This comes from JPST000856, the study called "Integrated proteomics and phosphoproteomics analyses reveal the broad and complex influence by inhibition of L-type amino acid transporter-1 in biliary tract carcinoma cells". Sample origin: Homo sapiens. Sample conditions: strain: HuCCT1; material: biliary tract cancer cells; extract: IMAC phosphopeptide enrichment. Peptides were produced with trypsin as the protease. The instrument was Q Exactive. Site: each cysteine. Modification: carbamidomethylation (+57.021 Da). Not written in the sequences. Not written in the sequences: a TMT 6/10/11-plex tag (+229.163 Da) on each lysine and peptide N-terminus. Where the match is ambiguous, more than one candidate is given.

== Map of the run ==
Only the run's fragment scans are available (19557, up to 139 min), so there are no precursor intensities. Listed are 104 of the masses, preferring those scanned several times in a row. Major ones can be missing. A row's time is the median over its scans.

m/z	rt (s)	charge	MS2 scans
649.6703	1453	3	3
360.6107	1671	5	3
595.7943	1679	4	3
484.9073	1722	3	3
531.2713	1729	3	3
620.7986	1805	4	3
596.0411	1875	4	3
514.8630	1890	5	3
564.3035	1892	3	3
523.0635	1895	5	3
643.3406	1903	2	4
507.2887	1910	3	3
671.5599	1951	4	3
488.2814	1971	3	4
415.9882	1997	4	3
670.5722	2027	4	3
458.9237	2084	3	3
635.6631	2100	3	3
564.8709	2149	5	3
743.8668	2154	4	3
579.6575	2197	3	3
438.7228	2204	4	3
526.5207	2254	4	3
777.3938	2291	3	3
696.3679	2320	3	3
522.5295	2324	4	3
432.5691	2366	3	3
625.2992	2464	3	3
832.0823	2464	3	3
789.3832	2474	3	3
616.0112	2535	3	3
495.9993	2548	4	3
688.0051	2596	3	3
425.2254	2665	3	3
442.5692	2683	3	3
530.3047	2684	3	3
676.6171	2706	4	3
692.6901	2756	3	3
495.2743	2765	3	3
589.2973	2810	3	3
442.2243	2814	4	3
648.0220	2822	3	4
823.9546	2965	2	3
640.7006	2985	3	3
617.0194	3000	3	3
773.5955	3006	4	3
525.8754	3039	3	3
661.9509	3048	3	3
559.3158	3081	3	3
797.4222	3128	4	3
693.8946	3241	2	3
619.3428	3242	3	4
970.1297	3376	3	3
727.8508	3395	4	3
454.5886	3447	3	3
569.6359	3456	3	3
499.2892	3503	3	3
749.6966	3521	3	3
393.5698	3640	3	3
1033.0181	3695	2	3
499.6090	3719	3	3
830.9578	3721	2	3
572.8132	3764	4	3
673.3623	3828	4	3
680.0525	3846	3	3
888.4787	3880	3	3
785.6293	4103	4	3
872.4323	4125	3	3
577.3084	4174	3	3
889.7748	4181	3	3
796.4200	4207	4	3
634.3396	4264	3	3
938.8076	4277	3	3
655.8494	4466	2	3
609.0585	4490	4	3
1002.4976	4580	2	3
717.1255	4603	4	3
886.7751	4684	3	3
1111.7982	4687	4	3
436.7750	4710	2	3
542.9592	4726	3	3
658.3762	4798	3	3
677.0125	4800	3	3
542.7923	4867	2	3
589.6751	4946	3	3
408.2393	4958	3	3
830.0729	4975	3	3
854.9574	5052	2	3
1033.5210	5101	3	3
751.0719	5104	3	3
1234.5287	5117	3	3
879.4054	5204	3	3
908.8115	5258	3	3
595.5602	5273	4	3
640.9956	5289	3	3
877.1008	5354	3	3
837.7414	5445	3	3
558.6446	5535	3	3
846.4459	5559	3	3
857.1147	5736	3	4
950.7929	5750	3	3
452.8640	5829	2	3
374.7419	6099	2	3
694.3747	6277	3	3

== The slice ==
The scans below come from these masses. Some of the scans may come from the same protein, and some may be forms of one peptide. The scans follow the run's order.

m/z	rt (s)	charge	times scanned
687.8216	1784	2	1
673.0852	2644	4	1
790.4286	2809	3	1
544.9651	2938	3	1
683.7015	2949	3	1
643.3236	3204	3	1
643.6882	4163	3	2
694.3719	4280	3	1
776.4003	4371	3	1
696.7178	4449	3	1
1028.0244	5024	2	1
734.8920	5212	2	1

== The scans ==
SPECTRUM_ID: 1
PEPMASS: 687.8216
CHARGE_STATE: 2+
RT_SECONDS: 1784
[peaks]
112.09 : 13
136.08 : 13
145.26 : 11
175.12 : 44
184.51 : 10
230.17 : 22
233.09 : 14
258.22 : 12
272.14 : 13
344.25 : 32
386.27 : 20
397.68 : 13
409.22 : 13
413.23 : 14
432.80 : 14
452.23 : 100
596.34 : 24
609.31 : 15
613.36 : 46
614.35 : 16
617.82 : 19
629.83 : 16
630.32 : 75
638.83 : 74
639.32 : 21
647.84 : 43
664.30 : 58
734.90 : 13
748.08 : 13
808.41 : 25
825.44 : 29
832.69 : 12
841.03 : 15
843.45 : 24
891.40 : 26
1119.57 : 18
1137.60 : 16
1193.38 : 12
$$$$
Likeliest peptide: RSAS[Phospho]PDYNR - 95%
Source protein: E3 ubiquitin-protein ligase TRIP12 (TRIP12, Q14669)
Peak assignments: [(452.23, "y3"), (638.83, "prec-H3PO4++"), (664.30, "y5"), (613.36, "b4-H3PO4"), (175.12, "y1"), (825.44, "b6-H3PO4"), (891.40, "y8-H3PO4"), (230.17, "whole tag"), (386.27, "b1"), (413.23, "b6-H3PO4++"), (112.09, "imm R-NH3"), (136.08, "imm Y"), (272.14, "y2-NH3")]

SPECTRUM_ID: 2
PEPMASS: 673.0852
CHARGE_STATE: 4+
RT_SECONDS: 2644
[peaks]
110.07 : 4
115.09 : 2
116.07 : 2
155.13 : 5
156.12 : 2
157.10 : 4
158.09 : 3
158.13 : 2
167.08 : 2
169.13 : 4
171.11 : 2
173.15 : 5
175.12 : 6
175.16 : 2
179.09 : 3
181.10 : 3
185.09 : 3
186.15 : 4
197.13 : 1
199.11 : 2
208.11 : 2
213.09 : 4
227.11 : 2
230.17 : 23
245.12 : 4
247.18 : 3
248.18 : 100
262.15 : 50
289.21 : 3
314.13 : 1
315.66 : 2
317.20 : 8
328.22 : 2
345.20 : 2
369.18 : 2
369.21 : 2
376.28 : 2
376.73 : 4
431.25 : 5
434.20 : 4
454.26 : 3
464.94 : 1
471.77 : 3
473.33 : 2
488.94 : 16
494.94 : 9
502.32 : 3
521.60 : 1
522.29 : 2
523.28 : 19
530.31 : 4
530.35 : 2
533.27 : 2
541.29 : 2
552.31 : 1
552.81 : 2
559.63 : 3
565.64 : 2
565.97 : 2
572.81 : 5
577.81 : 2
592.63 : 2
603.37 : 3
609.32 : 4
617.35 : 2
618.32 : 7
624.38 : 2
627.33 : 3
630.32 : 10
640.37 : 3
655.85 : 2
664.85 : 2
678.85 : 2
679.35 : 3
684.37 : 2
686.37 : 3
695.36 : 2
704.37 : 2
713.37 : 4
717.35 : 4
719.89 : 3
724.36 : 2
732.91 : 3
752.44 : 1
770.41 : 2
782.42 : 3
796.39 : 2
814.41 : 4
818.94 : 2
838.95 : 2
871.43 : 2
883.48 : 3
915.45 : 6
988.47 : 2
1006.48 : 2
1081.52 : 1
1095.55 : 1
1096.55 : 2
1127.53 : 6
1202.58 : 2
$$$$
Likeliest peptide: unknown

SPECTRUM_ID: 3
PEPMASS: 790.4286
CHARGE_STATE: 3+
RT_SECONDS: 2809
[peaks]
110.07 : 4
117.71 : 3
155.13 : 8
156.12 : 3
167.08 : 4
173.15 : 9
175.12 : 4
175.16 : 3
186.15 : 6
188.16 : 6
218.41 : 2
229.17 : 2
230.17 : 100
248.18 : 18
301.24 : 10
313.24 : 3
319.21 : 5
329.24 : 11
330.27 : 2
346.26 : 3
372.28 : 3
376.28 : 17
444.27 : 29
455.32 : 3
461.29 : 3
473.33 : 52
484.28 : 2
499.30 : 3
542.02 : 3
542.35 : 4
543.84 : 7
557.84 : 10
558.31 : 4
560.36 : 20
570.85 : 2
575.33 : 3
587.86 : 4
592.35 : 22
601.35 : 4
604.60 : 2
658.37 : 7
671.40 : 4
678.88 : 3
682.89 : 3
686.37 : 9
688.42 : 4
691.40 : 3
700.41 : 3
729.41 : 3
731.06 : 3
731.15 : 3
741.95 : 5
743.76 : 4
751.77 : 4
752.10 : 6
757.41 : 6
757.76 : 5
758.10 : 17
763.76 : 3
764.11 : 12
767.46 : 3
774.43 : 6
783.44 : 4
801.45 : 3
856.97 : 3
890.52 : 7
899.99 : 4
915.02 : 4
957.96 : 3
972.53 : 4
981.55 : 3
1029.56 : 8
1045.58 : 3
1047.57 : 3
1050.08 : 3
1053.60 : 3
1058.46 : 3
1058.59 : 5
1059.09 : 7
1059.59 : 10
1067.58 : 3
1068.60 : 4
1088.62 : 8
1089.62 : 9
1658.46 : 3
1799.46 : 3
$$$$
Likeliest peptide: VDNQAKS[Phospho]PTTTQSPK - 98%
Source protein: E3 ubiquitin-protein ligase TRIP12 (TRIP12, Q14669)
Peak assignments: [(230.17, "whole tag"), (473.33, "y2"), (444.27, "b2"), (592.35, "b7-H3PO4++"), (560.36, "y3"), (376.28, "y1"), (329.24, "b1"), (557.84, "b6++"), (301.24, "a1"), (1089.62, "y8 isotope"), (686.37, "b4"), (1088.62, "y8"), (890.52, "y6"), (658.37, "a4"), (757.41, "b5"), (757.76, "prec-H3PO4+++"), (558.31, "b3"), (671.40, "y4-NH3"), (899.99, "b13-H3PO4++"), (688.42, "y4"), (542.35, "y3-H2O"), (729.41, "a5"), (455.32, "y2-H2O"), (691.40, "b9-H3PO4++")]

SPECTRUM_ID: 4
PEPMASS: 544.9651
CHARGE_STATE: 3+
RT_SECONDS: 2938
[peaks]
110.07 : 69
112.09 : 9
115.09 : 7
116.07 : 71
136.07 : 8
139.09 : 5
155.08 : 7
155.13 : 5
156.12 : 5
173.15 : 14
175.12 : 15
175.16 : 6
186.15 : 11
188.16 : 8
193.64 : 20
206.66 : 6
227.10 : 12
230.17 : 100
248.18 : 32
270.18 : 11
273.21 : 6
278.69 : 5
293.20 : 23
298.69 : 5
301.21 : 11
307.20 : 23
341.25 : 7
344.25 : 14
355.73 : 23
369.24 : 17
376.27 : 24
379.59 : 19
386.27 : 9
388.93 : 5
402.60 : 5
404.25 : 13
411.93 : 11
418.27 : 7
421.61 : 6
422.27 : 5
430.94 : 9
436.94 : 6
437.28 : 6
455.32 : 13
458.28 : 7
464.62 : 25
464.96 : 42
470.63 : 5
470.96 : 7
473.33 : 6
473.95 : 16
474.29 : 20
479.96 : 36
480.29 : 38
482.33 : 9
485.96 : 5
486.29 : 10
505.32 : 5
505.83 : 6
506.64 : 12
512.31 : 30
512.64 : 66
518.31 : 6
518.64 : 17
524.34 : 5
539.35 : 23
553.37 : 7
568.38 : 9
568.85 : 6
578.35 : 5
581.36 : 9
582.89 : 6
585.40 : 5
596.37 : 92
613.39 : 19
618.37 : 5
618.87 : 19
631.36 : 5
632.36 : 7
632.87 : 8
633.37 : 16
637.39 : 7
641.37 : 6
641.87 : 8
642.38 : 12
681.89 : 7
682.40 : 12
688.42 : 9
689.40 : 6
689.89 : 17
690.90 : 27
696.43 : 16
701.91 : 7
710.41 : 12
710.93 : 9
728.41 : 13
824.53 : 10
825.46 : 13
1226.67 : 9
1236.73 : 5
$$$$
Likeliest peptide: RLGGPPKS[Phospho]GEP - 99%
Source protein: PHD finger protein 23 (PHF23, Q9BUL5)
Peak assignments: [(230.17, "whole tag"), (596.37, "b4-NH3"), (116.07, "y1"), (512.31, "prec-H3PO4+++"), (539.35, "b3-NH3"), (355.73, "b5++"), (307.20, "b4++"), (193.64, "b1++"), (613.39, "b4"), (825.46, "y6-H3PO4"), (404.25, "b6++"), (728.41, "y5-H3PO4"), (227.10, "y2-H2O"), (270.18, "b3-NH3++"), (482.33, "b2-NH3"), (386.27, "b1"), (112.09, "imm R-NH3"), (582.89, "b7++"), (298.69, "b4-NH3++"), (585.40, "a4"), (278.69, "b3++")]

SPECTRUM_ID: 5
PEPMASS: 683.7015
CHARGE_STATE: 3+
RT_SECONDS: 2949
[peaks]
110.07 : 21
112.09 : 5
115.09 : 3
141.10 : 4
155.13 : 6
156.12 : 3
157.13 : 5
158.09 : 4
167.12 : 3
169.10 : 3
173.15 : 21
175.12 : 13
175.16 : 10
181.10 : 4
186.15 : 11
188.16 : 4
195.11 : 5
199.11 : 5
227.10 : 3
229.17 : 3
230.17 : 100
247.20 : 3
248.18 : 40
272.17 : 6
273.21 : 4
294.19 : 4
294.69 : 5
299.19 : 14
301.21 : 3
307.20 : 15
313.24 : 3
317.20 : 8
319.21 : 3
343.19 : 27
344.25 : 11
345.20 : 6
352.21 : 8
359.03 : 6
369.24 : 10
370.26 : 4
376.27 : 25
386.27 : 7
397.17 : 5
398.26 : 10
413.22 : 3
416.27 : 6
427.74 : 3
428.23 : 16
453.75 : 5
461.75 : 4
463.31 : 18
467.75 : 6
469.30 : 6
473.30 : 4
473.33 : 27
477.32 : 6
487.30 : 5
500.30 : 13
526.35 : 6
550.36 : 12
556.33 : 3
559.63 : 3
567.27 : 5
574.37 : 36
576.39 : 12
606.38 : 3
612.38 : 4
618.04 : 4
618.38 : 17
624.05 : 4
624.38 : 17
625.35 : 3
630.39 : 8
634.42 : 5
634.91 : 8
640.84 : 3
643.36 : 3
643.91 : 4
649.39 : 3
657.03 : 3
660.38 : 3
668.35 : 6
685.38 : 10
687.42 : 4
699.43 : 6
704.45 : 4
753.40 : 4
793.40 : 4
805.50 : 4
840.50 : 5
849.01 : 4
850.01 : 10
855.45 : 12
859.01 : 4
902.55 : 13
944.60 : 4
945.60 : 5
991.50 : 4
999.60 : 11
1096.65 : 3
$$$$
Likeliest peptide: RPSNST[Phospho]PPPTQLSK selected as M+1 - 60%; or RPSNS[Phospho]TPPPTQLSK selected as M+1 - 20%; or RPS[Phospho]N[Deamidated]STPPPTQLSK - 5%; or anything else - 15%
Source protein: Serine/threonine-protein phosphatase 2A 56 kDa regulatory subunit delta isoform (PPP2R5D, Q14738)
Peak assignments for the first candidate: [(230.17, "whole tag"), (376.27, "y1"), (463.31, "y2"), (902.55, "y6"), (500.30, "y7++"), (576.39, "y3"), (999.60, "y7"), (386.27, "b1"), (112.09, "imm R-NH3"), (805.50, "y5"), (687.42, "y4-NH3"), (704.45, "y4"), (793.40, "b12++"), (427.74, "b6-H3PO4++"), (1096.65, "y8")]

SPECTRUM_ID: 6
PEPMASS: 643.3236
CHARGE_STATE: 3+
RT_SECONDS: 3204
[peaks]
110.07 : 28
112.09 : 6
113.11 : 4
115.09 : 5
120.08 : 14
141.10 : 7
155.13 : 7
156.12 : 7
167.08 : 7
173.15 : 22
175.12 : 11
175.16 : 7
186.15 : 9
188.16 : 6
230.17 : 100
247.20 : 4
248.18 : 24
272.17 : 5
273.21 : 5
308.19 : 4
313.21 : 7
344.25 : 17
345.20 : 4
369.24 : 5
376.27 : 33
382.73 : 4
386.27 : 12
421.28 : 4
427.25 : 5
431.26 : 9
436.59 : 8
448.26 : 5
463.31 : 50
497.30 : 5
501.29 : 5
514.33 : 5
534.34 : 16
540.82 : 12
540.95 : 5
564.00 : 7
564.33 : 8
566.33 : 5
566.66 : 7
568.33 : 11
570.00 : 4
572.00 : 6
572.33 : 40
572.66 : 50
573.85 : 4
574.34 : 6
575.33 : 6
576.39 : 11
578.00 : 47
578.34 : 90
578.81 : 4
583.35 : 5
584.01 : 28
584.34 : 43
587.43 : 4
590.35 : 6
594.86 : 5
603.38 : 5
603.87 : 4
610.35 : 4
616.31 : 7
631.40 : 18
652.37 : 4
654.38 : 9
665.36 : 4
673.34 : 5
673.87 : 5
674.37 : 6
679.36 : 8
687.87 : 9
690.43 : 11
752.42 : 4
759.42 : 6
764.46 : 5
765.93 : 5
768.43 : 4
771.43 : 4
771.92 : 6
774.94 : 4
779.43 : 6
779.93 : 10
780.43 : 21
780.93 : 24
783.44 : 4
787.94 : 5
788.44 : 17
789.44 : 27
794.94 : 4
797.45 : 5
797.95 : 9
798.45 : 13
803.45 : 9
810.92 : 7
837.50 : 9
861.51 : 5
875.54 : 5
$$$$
Likeliest peptide: RQS[Phospho]S[Phospho]SRFNLSK - 65%; or RQS[Phospho]SS[Phospho]RFNLSK - 20%
Same sequence; the site is what is uncertain.
Source protein: Serine/threonine-protein phosphatase 2A 56 kDa regulatory subunit delta isoform (PPP2R5D, Q14738)
Peak assignments for the first candidate: [(230.17, "whole tag"), (463.31, "y2"), (376.27, "y1"), (120.08, "imm F"), (540.82, "y7++"), (386.27, "b1"), (690.43, "y4"), (576.39, "y3"), (837.50, "y5"), (112.09, "imm R-NH3"), (575.33, "y8-H3PO4++"), (497.30, "y6++"), (514.33, "b2"), (583.35, "b3-H3PO4")]

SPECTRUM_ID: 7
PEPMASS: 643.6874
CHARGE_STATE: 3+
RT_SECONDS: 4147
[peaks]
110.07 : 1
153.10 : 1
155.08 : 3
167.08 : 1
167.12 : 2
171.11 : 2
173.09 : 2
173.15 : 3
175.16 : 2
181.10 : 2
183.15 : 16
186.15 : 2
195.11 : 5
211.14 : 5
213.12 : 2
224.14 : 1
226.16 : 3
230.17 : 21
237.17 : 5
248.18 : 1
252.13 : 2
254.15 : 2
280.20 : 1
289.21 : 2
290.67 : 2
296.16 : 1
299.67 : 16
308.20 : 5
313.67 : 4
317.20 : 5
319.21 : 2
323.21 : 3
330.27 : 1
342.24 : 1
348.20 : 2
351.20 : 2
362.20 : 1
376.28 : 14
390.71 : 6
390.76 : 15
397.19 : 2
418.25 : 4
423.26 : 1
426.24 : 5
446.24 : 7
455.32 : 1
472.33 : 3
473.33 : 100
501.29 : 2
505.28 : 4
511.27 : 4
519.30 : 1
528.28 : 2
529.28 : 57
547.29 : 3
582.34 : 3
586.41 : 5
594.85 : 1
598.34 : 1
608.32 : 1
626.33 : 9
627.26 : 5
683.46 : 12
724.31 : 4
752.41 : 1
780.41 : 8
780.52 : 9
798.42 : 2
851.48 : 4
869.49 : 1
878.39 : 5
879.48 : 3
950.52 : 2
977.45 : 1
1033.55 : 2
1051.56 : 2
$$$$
Likeliest peptide: VGS[Phospho]PGPHAHPPLPK - 90%
Source protein: Proline-rich protein 23A (PRR23A, A6NEV1)
Peak assignments: [(473.33, "y2"), (230.17, "whole tag"), (390.76, "y5++"), (376.28, "y1"), (683.46, "y4"), (780.52, "y5"), (586.41, "y3"), (237.17, "y2++"), (308.20, "int PPL"), (252.13, "int PGP"), (1051.56, "b9-H3PO4"), (110.07, "imm H"), (342.24, "y4++"), (455.32, "y2-H2O")]

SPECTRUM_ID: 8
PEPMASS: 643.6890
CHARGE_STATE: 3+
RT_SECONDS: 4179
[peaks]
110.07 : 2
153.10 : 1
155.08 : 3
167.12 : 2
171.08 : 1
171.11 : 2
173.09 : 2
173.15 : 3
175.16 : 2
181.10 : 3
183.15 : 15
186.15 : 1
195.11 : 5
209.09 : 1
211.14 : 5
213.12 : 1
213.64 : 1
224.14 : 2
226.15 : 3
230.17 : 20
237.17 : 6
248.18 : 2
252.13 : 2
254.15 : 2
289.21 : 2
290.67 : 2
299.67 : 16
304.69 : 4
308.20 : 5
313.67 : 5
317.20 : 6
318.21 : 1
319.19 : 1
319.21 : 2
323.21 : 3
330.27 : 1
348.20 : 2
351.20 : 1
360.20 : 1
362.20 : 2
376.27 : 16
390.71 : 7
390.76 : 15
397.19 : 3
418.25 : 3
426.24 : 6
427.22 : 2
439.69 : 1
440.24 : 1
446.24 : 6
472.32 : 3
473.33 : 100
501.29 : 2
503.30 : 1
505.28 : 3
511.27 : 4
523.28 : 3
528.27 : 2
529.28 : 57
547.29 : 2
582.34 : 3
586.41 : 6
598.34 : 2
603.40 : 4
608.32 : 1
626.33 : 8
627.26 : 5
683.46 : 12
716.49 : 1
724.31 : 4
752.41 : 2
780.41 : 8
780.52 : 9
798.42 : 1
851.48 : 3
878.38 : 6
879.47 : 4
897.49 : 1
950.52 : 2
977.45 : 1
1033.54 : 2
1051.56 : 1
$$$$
The same precursor as scan 7. The peaks in common include that scan's y1, y2, y2++, y3, y4, y5 and y5++.
Likeliest peptide: VGS[Phospho]PGPHAHPPLPK - 85%; or anything else - 15%
Source protein: Proline-rich protein 23A (PRR23A, A6NEV1)
Peak assignments: [(473.33, "y2"), (230.17, "whole tag"), (376.27, "y1"), (390.76, "y5++"), (683.46, "y4"), (780.52, "y5"), (586.41, "y3"), (237.17, "y2++"), (308.20, "int PPL"), (252.13, "int PGP"), (110.07, "imm H"), (1051.56, "b9-H3PO4")]

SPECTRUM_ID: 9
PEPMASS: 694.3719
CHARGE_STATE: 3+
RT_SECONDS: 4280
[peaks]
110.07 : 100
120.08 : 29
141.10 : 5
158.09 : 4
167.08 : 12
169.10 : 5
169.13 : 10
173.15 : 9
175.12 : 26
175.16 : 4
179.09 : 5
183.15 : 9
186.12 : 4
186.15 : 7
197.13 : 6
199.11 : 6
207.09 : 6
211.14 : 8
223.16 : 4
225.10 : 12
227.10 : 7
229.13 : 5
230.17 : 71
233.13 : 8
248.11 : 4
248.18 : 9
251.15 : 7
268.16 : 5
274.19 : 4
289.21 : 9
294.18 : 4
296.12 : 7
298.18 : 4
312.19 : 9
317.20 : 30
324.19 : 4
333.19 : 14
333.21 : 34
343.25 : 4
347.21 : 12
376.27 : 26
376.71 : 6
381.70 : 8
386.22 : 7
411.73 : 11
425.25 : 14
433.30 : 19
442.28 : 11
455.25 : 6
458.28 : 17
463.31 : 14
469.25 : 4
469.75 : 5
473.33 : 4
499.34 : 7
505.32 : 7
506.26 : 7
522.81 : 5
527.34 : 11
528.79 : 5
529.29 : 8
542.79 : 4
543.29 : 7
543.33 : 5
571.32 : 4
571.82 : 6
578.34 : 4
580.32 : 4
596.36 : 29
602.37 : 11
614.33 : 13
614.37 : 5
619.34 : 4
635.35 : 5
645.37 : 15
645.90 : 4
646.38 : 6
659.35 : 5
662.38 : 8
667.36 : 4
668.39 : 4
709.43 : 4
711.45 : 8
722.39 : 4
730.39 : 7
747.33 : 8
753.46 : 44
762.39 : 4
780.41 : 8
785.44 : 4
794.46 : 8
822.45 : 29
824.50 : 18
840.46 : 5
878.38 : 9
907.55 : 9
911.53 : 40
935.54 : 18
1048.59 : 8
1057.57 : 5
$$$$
Likeliest peptide: SPIS[Phospho]PELHSAPLTPVAR - 99%
Source protein: KAT8 regulatory NSL complex subunit 1 (KANSL1, Q7Z3B3)
Peak assignments: [(110.07, "imm H"), (230.17, "whole tag"), (753.46, "y7"), (911.53, "y9"), (317.20, "b1"), (596.36, "b4-H3PO4"), (822.45, "b6-H3PO4"), (175.12, "y1"), (935.54, "b7-H3PO4"), (824.50, "y8"), (425.25, "y4-NH3"), (527.34, "b3"), (442.28, "y4"), (312.19, "int PLT"), (289.21, "a1"), (1048.59, "y10"), (499.34, "a3"), (268.16, "int PVA"), (229.13, "y2-NH3"), (543.33, "y5"), (294.18, "int PLT-H2O"), (158.09, "y1-NH3"), (580.32, "b9-H3PO4++"), (298.18, "int TPV"), (785.44, "y15-H3PO4++")]

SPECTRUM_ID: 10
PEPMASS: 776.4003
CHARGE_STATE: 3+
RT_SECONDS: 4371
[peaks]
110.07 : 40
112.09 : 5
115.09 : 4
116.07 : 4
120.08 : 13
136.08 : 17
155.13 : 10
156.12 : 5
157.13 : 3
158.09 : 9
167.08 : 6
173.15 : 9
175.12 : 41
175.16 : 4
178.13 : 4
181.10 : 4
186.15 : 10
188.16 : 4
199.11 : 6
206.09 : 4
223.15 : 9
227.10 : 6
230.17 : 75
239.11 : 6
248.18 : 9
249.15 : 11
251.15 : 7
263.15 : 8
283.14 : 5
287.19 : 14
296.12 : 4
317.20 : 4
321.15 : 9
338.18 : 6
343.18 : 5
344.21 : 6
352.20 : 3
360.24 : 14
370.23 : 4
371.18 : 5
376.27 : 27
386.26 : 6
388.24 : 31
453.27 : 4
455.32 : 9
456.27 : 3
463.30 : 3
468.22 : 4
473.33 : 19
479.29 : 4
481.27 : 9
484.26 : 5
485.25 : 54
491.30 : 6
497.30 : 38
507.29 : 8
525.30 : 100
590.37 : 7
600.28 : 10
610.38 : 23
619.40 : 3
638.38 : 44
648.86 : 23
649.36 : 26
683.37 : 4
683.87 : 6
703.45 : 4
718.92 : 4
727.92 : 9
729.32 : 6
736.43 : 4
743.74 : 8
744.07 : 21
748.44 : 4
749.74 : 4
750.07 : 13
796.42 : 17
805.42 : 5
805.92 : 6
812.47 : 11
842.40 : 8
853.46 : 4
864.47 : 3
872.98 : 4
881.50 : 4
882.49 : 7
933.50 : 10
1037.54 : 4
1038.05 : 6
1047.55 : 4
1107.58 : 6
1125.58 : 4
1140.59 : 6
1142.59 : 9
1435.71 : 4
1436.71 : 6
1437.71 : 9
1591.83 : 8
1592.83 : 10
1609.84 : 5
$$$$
Likeliest peptide: GTHLPES[Phospho]PKLEDFYR - 99%
Source protein: Bromodomain and PHD finger-containing protein 3 (BRPF3, Q9ULD4)
Peak assignments: [(525.30, "b3"), (230.17, "whole tag"), (485.25, "y3"), (638.38, "b4"), (175.12, "y1"), (110.07, "imm H"), (497.30, "a3"), (388.24, "b2"), (649.36, "y8++ isotope"), (648.86, "y8++"), (610.38, "a4"), (744.07, "prec-H3PO4+++ isotope"), (136.08, "imm Y"), (796.42, "y11-H3PO4++"), (360.24, "a2"), (287.19, "b1"), (120.08, "imm F"), (812.47, "int PKLED"), (933.50, "b7-H3PO4"), (1592.83, "y11-H3PO4 isotope"), (600.28, "y4"), (321.15, "y2-NH3"), (158.09, "y1-NH3"), (455.32, "int PK"), (223.15, "int HL-CO"), (1591.83, "y11-H3PO4"), (743.74, "prec-H3PO4+++"), (842.40, "y6"), (507.29, "b3-H2O"), (263.15, "b3++"), (251.15, "int HL"), (729.32, "y5"), (227.10, "int PE"), (199.11, "int PE-CO"), (239.11, "int TH"), (683.87, "y9-H3PO4++ isotope"), (338.18, "y2"), (112.09, "imm R-NH3"), (370.23, "b2-H2O"), (683.37, "y9-H3PO4++"), (872.98, "b12-H3PO4++"), (468.22, "y3-NH3"), (864.47, "b6"), (352.20, "int THL")]

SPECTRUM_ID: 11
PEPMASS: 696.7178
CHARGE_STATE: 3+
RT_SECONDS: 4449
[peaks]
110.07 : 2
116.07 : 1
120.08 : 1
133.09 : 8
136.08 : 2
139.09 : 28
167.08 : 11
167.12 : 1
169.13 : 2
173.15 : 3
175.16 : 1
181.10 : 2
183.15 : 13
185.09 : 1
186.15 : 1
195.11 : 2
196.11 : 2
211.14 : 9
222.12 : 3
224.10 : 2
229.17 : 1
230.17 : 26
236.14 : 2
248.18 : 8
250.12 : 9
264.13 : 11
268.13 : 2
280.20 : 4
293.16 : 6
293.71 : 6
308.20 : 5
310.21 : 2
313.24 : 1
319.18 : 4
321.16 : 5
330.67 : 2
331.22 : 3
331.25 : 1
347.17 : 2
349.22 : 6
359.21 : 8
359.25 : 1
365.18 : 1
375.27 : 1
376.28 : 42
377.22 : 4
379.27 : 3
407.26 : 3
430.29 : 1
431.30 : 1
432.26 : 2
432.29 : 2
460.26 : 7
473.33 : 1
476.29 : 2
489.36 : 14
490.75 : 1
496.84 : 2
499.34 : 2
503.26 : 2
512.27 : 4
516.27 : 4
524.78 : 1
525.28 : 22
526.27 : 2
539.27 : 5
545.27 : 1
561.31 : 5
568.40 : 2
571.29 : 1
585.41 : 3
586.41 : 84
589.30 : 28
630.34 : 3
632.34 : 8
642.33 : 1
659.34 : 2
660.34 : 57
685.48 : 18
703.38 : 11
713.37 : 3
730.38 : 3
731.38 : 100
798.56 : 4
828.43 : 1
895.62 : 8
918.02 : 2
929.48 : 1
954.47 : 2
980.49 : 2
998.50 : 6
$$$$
Likeliest peptide: ETEAAPTS[Phospho]PPIVPLK - 98%
Source protein: KAT8 regulatory NSL complex subunit 1 (KANSL1, Q7Z3B3)
Peak assignments: [(731.38, "b5"), (586.41, "y3"), (660.34, "b4"), (376.28, "y1"), (589.30, "b3"), (230.17, "whole tag"), (685.48, "y4"), (489.36, "y2"), (183.15, "int PI-CO"), (703.38, "a5"), (211.14, "int PI"), (632.34, "a4"), (359.21, "b1"), (895.62, "y6"), (460.26, "b2"), (998.50, "b8-H3PO4"), (293.71, "y3++"), (561.31, "a3"), (308.20, "int PPI"), (798.56, "y5"), (713.37, "b5-H2O"), (331.22, "a1"), (407.26, "int PPIV"), (432.26, "a2"), (310.21, "int PIV"), (496.84, "y7++"), (195.11, "int PP"), (568.40, "y3-H2O"), (929.48, "b7"), (167.12, "int PP-CO"), (571.29, "b3-H2O"), (828.43, "b6"), (359.25, "y1-NH3"), (642.33, "b4-H2O")]

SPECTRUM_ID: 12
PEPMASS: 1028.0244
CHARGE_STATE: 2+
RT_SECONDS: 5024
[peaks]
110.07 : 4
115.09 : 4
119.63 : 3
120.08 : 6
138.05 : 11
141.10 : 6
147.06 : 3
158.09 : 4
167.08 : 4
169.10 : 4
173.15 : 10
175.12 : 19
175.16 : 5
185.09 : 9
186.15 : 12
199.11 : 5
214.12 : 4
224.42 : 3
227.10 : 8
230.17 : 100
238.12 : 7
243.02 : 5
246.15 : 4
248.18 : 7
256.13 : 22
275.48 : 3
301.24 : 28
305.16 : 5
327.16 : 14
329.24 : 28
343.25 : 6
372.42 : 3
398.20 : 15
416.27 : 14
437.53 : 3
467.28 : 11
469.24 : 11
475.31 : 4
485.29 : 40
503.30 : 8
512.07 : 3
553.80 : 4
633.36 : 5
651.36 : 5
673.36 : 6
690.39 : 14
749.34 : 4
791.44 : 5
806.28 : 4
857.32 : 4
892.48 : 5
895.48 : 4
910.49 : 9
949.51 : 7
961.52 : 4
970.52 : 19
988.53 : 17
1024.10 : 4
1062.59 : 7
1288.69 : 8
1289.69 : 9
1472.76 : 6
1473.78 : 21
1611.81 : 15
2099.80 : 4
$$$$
Likeliest peptide: VSS[Phospho]PSPELGTTPASIFR - 75%; or VSSPS[Phospho]PELGTTPASIFR - 25%
Same sequence; the site is what is uncertain.
Source protein: GAS2-like protein 1 (GAS2L1, Q99501)
Peak assignments for the first candidate: [(230.17, "whole tag"), (485.29, "b3-H3PO4"), (301.24, "a1"), (329.24, "b1"), (256.13, "int PAS"), (175.12, "y1"), (690.39, "y6"), (416.27, "b2"), (1289.69, "y12 isotope"), (1288.69, "y12"), (238.12, "int PAS-H2O"), (949.51, "y9"), (1062.59, "y10"), (673.36, "y6-NH3"), (120.08, "imm F"), (1472.76, "y14"), (305.16, "y2-NH3"), (791.44, "y7"), (892.48, "y8"), (158.09, "y1-NH3"), (895.48, "b7-H3PO4"), (749.34, "b5-H2O")]

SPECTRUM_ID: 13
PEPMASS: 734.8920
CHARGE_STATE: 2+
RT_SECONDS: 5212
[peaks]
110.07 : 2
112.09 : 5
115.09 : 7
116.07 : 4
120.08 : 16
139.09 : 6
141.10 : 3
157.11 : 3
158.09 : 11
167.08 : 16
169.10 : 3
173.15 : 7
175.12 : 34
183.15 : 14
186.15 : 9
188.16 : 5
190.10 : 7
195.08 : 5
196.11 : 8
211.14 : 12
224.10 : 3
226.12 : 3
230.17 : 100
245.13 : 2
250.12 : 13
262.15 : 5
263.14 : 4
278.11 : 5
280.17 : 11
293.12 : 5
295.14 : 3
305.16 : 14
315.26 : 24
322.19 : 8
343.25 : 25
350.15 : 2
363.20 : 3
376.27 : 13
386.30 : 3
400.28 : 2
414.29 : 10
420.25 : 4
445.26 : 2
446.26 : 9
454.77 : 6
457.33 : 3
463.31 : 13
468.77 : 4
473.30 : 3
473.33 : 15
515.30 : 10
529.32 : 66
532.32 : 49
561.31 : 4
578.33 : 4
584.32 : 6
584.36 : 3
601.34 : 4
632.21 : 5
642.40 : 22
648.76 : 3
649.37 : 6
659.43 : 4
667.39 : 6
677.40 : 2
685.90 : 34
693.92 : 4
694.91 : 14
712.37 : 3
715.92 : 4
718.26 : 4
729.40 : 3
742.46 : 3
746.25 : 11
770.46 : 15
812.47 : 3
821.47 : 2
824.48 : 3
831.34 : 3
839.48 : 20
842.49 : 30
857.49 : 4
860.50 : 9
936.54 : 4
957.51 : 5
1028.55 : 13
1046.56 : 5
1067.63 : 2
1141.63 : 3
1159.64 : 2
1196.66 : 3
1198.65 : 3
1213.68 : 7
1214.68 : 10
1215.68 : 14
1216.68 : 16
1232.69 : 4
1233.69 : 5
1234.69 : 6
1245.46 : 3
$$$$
Likeliest peptide: IADLQS[Phospho]PLFR - 99%
Source protein: Sacsin (SACS, Q9NZJ4)
Peak assignments: [(230.17, "whole tag"), (529.32, "b3"), (532.32, "y4"), (685.90, "prec-H3PO4++"), (175.12, "y1"), (842.49, "y7-H3PO4"), (343.25, "b1"), (315.26, "a1"), (642.40, "b4"), (839.48, "b6-H3PO4"), (120.08, "imm F"), (770.46, "b5"), (305.16, "y2-NH3"), (183.15, "int PL-CO"), (1028.55, "y9-H3PO4"), (211.14, "int PL"), (158.09, "y1-NH3"), (414.29, "b2"), (515.30, "y4-NH3"), (322.19, "y2"), (957.51, "y8-H3PO4"), (112.09, "imm R-NH3"), (936.54, "b7-H3PO4"), (601.34, "y5-H3PO4"), (729.40, "y6-H3PO4"), (742.46, "a5"), (157.11, "y1-H2O"), (386.30, "a2")]

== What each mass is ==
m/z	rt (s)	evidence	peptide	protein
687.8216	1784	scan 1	RSAS[Phospho]PDYNR	TRIP12
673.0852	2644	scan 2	unknown	-
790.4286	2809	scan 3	VDNQAKS[Phospho]PTTTQSPK	TRIP12
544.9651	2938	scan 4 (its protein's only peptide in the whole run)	RLGGPPKS[Phospho]GEP	PHF23 (rests on one peptide)
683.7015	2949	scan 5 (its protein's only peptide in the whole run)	RPSNST[Phospho]PPPTQLSK selected as M+1 (modification uncertain)	PPP2R5D (rests on one peptide)
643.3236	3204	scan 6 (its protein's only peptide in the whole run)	RQS[Phospho]S[Phospho]SRFNLSK (site uncertain)	PPP2R5D (rests on one peptide)
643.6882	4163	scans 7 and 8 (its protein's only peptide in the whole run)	VGS[Phospho]PGPHAHPPLPK	PRR23A (rests on one peptide)
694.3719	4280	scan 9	SPIS[Phospho]PELHSAPLTPVAR	KANSL1
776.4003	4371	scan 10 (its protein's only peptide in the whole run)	GTHLPES[Phospho]PKLEDFYR	BRPF3 (rests on one peptide)
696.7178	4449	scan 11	ETEAAPTS[Phospho]PPIVPLK	KANSL1
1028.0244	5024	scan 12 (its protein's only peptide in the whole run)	VSS[Phospho]PSPELGTTPASIFR (site uncertain)	GAS2L1 (rests on one peptide)
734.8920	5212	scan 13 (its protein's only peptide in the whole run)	IADLQS[Phospho]PLFR	SACS (rests on one peptide)

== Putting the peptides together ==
- Scans 1 and 3: 2 peptides of E3 ubiquitin-protein ligase TRIP12 (TRIP12, Q14669). These scans cover residues 74-82 and 1024-1038 of its 1992 residues.
- Scans 5 and 6: 2 peptides of Serine/threonine-protein phosphatase 2A 56 kDa regulatory subunit delta isoform (PPP2R5D, Q14738). These scans cover residues 58-71 and 86-96 of its 602 residues.
- Scans 9 and 11: 2 peptides of KAT8 regulatory NSL complex subunit 1 (KANSL1, Q7Z3B3). These scans cover residues 991-1007 and 1075-1089 of its 1105 residues.